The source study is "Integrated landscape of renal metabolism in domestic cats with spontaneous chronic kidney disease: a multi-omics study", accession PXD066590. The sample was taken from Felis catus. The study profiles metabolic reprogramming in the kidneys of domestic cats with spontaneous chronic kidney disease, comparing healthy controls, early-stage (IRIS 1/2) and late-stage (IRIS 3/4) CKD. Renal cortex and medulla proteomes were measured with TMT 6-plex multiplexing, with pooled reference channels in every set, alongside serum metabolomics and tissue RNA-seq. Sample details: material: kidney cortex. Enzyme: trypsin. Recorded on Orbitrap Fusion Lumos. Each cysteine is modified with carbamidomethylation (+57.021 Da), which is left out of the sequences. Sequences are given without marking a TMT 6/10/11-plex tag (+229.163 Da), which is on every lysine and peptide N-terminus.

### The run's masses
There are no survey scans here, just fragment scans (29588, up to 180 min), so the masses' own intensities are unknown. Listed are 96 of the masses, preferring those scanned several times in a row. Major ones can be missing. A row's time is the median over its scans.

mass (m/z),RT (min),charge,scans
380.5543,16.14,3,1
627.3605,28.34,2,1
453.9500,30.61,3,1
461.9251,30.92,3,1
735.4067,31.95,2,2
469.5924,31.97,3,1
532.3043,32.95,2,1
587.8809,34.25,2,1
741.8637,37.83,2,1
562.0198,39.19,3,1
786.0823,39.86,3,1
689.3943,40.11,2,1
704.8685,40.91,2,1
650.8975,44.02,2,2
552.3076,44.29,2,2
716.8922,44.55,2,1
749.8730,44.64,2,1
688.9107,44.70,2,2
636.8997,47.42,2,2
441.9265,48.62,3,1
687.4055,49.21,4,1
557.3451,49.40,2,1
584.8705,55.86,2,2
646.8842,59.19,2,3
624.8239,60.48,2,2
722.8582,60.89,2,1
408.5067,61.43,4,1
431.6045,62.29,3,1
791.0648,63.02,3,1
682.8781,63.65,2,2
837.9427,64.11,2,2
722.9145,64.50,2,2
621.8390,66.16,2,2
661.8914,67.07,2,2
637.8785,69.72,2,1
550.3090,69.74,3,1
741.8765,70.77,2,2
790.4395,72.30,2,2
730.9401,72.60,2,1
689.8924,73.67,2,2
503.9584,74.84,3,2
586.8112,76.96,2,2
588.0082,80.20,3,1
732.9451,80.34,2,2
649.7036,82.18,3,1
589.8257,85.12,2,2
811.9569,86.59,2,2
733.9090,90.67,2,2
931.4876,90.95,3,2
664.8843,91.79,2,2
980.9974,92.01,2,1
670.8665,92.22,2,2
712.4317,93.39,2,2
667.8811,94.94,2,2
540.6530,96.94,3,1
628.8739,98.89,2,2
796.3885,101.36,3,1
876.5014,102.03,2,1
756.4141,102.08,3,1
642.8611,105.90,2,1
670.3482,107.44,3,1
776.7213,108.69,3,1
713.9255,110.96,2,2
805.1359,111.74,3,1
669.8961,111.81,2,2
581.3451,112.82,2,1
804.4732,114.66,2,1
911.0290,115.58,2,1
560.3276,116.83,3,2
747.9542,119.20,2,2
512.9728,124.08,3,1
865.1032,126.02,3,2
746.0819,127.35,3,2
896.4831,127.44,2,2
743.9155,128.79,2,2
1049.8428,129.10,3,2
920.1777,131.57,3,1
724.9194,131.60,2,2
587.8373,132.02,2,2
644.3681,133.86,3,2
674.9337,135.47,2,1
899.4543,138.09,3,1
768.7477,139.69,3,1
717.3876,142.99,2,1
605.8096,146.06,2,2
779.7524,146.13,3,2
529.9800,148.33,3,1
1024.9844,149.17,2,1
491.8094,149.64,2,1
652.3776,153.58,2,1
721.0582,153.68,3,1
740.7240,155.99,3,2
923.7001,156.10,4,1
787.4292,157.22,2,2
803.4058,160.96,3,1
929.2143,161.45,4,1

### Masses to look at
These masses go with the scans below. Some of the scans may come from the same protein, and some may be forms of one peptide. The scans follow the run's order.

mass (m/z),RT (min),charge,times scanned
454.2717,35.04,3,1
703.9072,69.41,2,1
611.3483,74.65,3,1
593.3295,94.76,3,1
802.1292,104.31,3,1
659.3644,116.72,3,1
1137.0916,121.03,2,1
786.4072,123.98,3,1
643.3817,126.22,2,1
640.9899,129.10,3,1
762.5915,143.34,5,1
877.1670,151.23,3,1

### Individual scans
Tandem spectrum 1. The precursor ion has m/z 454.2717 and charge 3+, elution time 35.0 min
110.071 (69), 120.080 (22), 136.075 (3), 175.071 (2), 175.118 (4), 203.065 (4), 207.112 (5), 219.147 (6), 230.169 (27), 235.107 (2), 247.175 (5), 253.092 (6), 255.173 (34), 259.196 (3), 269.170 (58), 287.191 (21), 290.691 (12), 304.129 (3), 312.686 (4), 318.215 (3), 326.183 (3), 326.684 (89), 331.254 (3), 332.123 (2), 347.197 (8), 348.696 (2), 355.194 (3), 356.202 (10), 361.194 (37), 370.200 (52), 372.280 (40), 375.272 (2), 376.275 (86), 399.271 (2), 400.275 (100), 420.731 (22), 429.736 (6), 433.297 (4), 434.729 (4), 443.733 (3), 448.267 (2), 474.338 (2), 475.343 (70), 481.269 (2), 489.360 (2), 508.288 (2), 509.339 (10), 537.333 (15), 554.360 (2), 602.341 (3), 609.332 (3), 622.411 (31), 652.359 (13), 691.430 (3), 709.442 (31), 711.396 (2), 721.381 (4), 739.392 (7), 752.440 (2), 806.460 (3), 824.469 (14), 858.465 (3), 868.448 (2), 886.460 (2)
Marked peaks:
376.275,y1
475.343,y2
622.411,y3
709.442,y4
824.469,y5
481.269,y6²⁺
287.191,b1
400.275,b2
537.333,b3
269.170,b3²⁺
652.359,b4
326.684,b4²⁺
739.392,b5
370.200,b5²⁺
886.460,b6
443.733,b6²⁺
691.430,y4-H2O
806.460,y5-H2O
721.381,b5-H2O
361.194,b5-H2O²⁺
868.448,b6-H2O
434.729,b6-H2O²⁺
259.196,a1
372.280,a2
509.339,a3
711.396,a5
858.465,a6
448.267,parent-H2O³⁺
175.071,internal DS-CO
203.065,internal DS
207.112,internal SF-CO
235.107,internal SF
253.092,internal HD
110.071,imm. H
120.080,imm. F
230.169,tag ion
Call: GIHDSFVK [0.99]

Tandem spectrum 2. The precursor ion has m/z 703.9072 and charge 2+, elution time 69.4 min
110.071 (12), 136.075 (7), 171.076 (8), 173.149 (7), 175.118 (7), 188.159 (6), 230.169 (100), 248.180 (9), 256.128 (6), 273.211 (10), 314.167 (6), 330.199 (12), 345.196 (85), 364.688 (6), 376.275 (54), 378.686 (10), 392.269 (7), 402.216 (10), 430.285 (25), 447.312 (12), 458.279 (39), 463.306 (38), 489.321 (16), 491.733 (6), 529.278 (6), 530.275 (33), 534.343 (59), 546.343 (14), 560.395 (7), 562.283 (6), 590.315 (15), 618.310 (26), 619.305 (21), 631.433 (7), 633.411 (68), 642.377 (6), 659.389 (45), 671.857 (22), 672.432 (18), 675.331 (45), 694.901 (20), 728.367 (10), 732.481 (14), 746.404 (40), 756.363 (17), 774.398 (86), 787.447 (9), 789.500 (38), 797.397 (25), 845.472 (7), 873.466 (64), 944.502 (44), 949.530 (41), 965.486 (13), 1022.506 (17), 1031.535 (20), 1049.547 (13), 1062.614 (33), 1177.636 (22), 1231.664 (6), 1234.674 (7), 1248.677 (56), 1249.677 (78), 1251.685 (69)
Marked peaks:
376.275,y1
463.306,y2
534.343,y3
633.411,y4
732.481,y5
789.500,y6
949.530,y7
1062.614,y8
345.196,b1
458.279,b2
618.310,b3
675.331,b4
774.398,b5
873.466,b6
944.502,b7
1031.535,b8
430.285,a2
590.315,a3
746.404,a5
845.472,a6
694.901,parent-H2O²⁺
230.169,tag ion
Call: DLCGVVASK [0.99]
Probable second peptide in the scan: SNMGHPEPASGLAALAK, charge 3, m/z 703.72; its peaks: y2 447.312, y3 560.395, b3 562.283, b4 619.305, y4 631.433, b5 756.363

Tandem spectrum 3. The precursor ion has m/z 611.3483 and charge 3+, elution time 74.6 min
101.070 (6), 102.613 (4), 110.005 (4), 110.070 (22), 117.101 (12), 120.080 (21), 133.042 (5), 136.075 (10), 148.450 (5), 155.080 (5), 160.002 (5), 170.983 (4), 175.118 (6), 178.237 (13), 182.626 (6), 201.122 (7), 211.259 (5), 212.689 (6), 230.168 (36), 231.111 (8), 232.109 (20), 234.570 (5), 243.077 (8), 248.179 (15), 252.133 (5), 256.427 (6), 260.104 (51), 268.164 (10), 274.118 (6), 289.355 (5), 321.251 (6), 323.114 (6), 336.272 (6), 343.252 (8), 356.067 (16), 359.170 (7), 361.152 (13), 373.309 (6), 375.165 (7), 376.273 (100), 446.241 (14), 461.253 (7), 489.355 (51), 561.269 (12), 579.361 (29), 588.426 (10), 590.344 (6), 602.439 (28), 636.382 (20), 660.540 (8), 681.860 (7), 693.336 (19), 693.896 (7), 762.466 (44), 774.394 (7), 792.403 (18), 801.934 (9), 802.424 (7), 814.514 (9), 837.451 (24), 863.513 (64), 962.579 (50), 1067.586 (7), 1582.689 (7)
Marked peaks:
376.273,y1
489.355,y2
588.426,y3
814.514,y5
636.382,y9²⁺
693.896,y10²⁺
446.241,b2
561.269,b3
774.394,b5
120.080,imm. F
230.168,tag ion
Call: TDDGRPFPQ(deam)VIK [0.95]

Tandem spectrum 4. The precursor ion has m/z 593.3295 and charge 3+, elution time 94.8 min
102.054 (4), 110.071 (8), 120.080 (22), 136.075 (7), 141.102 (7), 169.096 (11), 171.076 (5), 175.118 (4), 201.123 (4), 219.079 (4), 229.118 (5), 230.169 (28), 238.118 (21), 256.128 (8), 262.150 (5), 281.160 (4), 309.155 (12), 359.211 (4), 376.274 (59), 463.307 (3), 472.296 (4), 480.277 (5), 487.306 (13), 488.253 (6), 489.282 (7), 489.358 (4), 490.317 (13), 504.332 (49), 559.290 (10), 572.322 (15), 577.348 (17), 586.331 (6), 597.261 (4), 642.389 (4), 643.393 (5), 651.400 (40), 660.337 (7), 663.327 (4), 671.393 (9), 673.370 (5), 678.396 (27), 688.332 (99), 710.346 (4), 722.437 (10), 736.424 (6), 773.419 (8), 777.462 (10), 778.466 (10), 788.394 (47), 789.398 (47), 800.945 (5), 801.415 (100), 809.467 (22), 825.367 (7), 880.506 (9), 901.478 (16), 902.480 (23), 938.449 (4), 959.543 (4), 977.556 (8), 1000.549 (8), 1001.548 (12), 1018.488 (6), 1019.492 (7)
Marked peaks:
376.274,y1
504.332,y2
651.400,y3
722.437,y4
809.467,y5
880.506,y6
977.556,y7
489.282,y7²⁺
359.211,b1
488.253,b2
559.290,b3
688.332,b4
801.415,b5
487.306,y2-NH3
959.543,y7-H2O
480.277,y7-H2O²⁺
660.337,a4
773.419,a5
141.102,internal PA-CO
169.096,internal PA
238.118,internal PAS-H2O
256.128,internal PAS
102.054,imm. E
120.080,imm. F
230.169,tag ion
Call: EEAEIPASAFQK [0.99]

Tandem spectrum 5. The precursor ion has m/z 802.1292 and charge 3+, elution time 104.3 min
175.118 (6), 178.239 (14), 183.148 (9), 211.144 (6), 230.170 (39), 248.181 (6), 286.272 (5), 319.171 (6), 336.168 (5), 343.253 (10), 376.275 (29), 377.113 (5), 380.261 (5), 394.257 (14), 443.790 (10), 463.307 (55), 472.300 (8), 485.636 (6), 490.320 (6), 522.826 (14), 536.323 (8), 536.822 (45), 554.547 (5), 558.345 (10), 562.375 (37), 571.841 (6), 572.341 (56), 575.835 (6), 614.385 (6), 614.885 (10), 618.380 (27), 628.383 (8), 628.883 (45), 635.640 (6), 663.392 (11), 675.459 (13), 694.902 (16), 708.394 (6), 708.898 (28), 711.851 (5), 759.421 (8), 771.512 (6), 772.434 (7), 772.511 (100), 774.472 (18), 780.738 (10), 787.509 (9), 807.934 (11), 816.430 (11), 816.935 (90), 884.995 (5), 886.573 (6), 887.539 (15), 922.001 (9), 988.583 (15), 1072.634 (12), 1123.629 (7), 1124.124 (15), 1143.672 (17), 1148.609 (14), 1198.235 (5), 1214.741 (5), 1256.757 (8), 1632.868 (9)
Marked peaks:
376.275,y1
463.307,y2
562.375,y3
675.459,y4
772.511,y5
887.539,y6
988.583,y7
1148.609,y8
787.509,b3
394.257,b3²⁺
886.573,b4
443.790,b4²⁺
472.300,b5²⁺
1072.634,b6
536.822,b6²⁺
1143.672,b7
572.341,b7²⁺
1256.757,b8
628.883,b8²⁺
708.898,b9²⁺
759.421,b10²⁺
1632.868,b11
816.935,b11²⁺
922.001,b13²⁺
807.934,b11-H2O²⁺
183.148,internal PL-CO
211.144,internal PL
377.113,internal CTD
230.170,tag ion
Call: AKEVGEALCTDPLVSK [0.99]

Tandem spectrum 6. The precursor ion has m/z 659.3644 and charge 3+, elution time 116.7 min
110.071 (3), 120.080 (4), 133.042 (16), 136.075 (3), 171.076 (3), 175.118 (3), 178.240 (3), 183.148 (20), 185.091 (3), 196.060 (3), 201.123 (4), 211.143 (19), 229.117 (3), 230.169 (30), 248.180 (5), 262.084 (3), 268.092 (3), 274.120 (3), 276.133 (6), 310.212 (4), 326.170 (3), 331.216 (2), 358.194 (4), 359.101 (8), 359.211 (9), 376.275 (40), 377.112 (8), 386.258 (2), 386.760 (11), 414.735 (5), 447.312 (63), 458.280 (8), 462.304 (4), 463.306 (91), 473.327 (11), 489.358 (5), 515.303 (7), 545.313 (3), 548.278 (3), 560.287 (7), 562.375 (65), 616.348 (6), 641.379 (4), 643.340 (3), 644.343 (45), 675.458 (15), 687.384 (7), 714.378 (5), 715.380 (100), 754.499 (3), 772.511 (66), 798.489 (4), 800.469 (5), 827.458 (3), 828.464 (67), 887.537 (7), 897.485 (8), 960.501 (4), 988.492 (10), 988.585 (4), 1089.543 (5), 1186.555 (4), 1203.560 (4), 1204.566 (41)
Compared with scan 5, this peptide measures about 428.29 Da lighter. The peaks in common include scan 5's y1, y2, y3, y4, y5, y6 and y7. Shifted by that mass: scan 5's b3 to 359.211 (b1 here), b4 to 458.280 (b2 here), b6 to 644.343 (b4 here), b7 to 715.380 (b5 here), b8 to 828.464 (b6 here).
Marked peaks:
376.275,y1
463.306,y2
562.375,y3
675.458,y4
772.511,y5
386.760,y5²⁺
887.537,y6
988.585,y7
359.211,b1
458.280,b2
515.303,b3
644.343,b4
715.380,b5
828.464,b6
988.492,b7
1089.543,b8
1204.566,b9
754.499,y5-H2O
1186.555,b9-H2O
331.216,a1
616.348,a4
687.384,a5
800.469,a6
960.501,a7
183.148,internal PL-CO
211.143,internal PL
262.084,internal CT
274.120,internal LC
310.212,internal PLV
326.170,internal DPL
359.101,internal CTD-H2O
377.112,internal CTD
133.042,imm. C(cam)
230.169,tag ion
Call: EVGEALCTDPLVSK [0.99]

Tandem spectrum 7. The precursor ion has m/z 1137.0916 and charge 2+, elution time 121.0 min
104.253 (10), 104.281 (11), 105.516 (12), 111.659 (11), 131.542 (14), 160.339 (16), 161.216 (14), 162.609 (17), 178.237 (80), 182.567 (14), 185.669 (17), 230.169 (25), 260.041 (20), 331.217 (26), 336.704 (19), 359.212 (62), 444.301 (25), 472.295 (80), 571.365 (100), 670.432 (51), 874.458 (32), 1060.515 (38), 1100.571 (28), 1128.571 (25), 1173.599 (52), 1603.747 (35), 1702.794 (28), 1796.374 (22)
Marked peaks:
874.458,y8
1060.515,y10
1173.599,y11
1603.747,y15
1702.794,y16
359.212,b1
472.295,b2
571.365,b3
670.432,b4
1100.571,b8
331.217,a1
444.301,a2
1128.571,parent-NH3²⁺
230.169,tag ion
Call: ELVVSNNDIGEAGVQALCR [0.90]

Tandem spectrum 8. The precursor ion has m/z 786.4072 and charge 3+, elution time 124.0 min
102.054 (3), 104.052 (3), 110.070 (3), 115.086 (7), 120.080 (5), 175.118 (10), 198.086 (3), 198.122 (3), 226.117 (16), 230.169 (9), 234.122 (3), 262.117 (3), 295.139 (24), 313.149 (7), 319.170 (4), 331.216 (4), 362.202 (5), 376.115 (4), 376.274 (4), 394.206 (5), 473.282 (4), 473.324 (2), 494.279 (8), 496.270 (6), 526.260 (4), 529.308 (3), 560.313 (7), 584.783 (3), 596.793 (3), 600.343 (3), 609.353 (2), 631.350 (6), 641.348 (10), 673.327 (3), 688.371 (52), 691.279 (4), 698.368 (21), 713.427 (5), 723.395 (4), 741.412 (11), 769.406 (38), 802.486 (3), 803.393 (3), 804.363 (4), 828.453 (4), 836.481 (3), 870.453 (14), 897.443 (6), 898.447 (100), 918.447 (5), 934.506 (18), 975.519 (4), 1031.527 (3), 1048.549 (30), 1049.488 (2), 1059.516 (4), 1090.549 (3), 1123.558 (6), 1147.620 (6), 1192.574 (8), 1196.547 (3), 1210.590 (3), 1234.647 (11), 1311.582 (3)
Marked peaks:
175.118,y1
473.282,y4
560.313,y5
631.350,y6
688.371,y7
934.506,y9
1048.549,y10
1147.620,y11
1234.647,y12
331.216,b1
494.279,b2
641.348,b3
698.368,b4
769.406,b5
898.447,b6
1123.558,b8
1210.590,b9
1031.527,y10-NH3
1192.574,b9-H2O
741.412,a5
870.453,a6
198.122,internal PQ-CO
226.117,internal PQ
234.122,internal NF-CO
262.117,internal NF
295.139,internal PQS-H2O
313.149,internal PQS
526.260,internal PQSVN
673.327,internal PQSVNF
102.054,imm. E
120.080,imm. F
230.169,tag ion
Call: TYFGAEPQSVNFVGASGQIR [0.99]
Probable second peptide in the scan: EHINLGCDVDFDIAGPSIR, charge 3, m/z 786.40; its peaks: b2 496.270, y5 529.308, y6 600.343, b3 609.353, y7 713.427, b4 723.395, y8 828.453, b5 836.481, y9 975.519, y10 1090.549

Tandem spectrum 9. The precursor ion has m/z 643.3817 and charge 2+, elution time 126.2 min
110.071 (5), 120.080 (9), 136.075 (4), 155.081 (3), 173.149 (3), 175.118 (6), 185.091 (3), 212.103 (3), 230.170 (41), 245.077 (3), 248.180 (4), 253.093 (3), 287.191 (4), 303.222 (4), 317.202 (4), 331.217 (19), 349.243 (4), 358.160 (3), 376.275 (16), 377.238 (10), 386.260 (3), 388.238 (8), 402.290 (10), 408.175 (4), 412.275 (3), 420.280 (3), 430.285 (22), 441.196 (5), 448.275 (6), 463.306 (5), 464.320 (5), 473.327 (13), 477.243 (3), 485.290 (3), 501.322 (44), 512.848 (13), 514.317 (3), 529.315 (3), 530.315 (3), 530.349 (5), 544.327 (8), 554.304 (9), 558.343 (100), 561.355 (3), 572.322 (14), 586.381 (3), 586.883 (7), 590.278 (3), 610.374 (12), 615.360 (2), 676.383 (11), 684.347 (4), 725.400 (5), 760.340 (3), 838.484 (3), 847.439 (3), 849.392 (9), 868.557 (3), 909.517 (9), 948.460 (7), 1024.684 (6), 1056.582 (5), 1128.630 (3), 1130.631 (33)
Marked peaks:
376.275,y1
463.306,y2
610.374,y3
725.400,y4
838.484,y5
909.517,y6
377.238,b1
448.275,b2
561.355,b3
676.383,b4
349.243,a1
420.280,a2
120.080,imm. F
230.170,tag ion
Call: FALDFSK [0.99]

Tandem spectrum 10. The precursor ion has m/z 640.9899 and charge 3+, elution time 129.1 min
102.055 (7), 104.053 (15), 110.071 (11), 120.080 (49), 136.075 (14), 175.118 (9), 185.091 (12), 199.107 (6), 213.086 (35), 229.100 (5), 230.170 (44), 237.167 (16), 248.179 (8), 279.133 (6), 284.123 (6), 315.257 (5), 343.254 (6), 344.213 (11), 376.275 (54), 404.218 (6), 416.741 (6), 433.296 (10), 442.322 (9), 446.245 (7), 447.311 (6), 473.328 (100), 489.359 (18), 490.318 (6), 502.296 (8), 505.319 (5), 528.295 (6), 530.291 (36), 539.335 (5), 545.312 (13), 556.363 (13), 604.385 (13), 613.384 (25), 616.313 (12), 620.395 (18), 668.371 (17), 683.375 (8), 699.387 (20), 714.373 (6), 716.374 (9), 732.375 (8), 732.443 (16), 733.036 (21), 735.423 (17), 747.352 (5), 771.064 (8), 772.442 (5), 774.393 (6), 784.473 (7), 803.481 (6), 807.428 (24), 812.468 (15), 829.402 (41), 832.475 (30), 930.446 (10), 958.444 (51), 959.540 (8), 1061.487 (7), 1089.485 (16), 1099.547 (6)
Marked peaks:
376.275,y1
473.328,y2
237.167,y2²⁺
620.395,y3
735.423,y4
832.475,y5
416.741,y5²⁺
344.213,b1
530.291,b2
714.373,b4
829.402,b5
958.444,b6
1089.485,b7
502.296,a2
930.446,a6
1061.487,a7
185.091,internal PS
213.086,internal PD
229.100,internal MP
102.055,imm. E
104.053,imm. M
120.080,imm. F
230.170,tag ion
Call: NWPSDEMPDFPK [0.99]

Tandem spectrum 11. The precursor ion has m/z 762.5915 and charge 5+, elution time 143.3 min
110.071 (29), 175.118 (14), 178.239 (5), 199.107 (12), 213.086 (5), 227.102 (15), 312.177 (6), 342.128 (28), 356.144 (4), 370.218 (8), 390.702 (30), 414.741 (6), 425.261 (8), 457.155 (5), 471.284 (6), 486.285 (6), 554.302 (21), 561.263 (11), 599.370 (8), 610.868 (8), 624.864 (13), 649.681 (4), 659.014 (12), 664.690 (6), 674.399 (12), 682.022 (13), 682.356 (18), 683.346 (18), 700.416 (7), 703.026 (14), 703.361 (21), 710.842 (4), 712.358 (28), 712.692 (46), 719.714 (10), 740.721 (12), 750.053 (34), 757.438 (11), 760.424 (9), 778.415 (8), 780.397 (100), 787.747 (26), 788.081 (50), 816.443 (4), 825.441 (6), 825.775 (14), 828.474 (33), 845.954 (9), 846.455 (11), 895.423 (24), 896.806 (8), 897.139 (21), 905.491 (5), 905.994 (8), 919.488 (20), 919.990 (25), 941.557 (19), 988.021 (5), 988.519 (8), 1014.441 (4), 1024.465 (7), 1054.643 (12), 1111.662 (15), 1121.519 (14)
Marked peaks:
175.118,y1
312.177,y2
425.261,y3
554.302,y4
683.346,y5
780.397,y6
390.702,y6²⁺
895.423,y7
1024.465,y8
1121.519,y9
561.263,y9²⁺
486.285,b3
599.370,b4
700.416,b5
757.438,b6
828.474,b7
941.557,b8
1054.643,b9
1111.662,b10
624.864,b11²⁺
674.399,b12²⁺
760.424,b14²⁺
845.954,b16²⁺
919.488,b17²⁺
988.021,b18²⁺
659.014,b18³⁺
712.358,b19³⁺
750.053,b20³⁺
787.747,b21³⁺
825.441,b22³⁺
896.806,b24³⁺
199.107,internal PE-CO
213.086,internal DP
227.102,internal PE
342.128,internal DPE
356.144,internal PEE
457.155,internal DPED
110.071,imm. H
712.692,b19³⁺+i
788.081,b21³⁺+i
825.775,b22³⁺+i
846.455,b16²⁺+i
897.139,b24³⁺+i
919.990,b17²⁺+i
988.519,b18²⁺+i
Call: AQGLTGAILGHVGDGNFHCLLLVDPEDPEELHR [0.99]

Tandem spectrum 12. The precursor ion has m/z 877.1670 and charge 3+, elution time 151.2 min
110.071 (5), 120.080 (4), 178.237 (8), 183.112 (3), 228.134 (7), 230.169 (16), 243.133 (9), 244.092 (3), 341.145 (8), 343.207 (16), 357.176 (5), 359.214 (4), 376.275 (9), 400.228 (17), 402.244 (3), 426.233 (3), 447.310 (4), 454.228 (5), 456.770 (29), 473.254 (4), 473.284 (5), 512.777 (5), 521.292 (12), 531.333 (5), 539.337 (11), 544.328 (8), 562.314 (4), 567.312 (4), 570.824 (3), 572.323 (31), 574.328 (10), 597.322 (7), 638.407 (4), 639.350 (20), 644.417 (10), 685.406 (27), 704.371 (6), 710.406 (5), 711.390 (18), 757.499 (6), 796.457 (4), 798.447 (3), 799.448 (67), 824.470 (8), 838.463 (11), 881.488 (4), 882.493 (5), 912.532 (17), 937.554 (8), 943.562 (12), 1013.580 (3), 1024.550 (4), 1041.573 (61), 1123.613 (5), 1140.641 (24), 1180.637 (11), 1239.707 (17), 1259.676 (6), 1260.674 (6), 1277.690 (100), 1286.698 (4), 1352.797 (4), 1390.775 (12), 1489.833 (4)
Marked peaks:
402.244,y4
473.284,y5
574.328,y6
711.390,y7
824.470,y8
937.554,y9
1123.613,y11
562.314,y11²⁺
1180.637,y12
1277.690,y13
639.350,y13²⁺
1390.775,y14
1489.833,y15
359.214,b1
473.254,b2
572.323,b3
685.406,b4
799.448,b5
912.532,b6
1041.573,b7
1140.641,b8
1239.707,b9
1352.797,b10
1259.676,y13-H2O
1260.674,y13-NH3
1024.550,b7-NH3
544.328,a3
1013.580,a7
228.134,internal LN
243.133,internal LE
244.092,internal GGE
341.145,internal PGGE
357.176,internal NLE
454.228,internal PGGEL
567.312,internal PGGELL
110.071,imm. H
230.169,tag ion
Call: ENVLNLEVVLPGGELLHTAGLGR [0.99]
Probable second peptide in the scan: TTVLLADINDFNTVNEVYK, charge 3, m/z 876.48; its peaks: y1 376.275, b3 531.333, y2 539.337, y3 638.407, b4 644.417, b5 757.499, y5 881.488, b7 943.562

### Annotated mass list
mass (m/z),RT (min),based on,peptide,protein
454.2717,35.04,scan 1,GIHDSFVK,ALDH5A1
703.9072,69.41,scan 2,DLCGVVASK,RNH1
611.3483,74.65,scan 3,TDDGRPFPQ(deam)VIK,ALDOA
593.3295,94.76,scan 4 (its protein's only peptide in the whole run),EEAEIPASAFQK,CAVIN3 (rests on one peptide)
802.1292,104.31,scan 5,AKEVGEALCTDPLVSK,ALDH5A1
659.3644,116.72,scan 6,EVGEALCTDPLVSK,ALDH5A1
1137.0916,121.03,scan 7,ELVVSNNDIGEAGVQALCR,RNH1
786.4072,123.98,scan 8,TYFGAEPQSVNFVGASGQIR,SERPINB10
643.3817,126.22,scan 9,FALDFSK,SERPINB10
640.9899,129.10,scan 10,NWPSDEMPDFPK,ARHGAP1
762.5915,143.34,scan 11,AQGLTGAILGHVGDGNFHCLLLVDPEDPEELHR,LDHD
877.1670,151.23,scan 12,ENVLNLEVVLPGGELLHTAGLGR,LDHD

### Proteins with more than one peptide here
- Scans 1, 5 and 6: 3 peptides of Succinate-semialdehyde dehydrogenase (ALDH5A1, A0ABI7ZDB1). These scans cover residues 252-267 and 339-346 of its 523 residues.
- Scans 2 and 7: 2 peptides of Ribonuclease inhibitor (RNH1, A0ABI7W5Q9). These scans cover residues 212-230 and 256-264 of its 499 residues.
- Scans 8 and 9: 2 peptides of Serpin B10 (SERPINB10, A0ABI7X796). These scans cover residues 11-17 and 131-150 of its 396 residues.
- Scans 11 and 12: 2 peptides of D-lactate dehydrogenase (cytochrome) (LDHD, A0ABI7W2A6). These scans cover residues 186-208 and 412-444 of its 508 residues.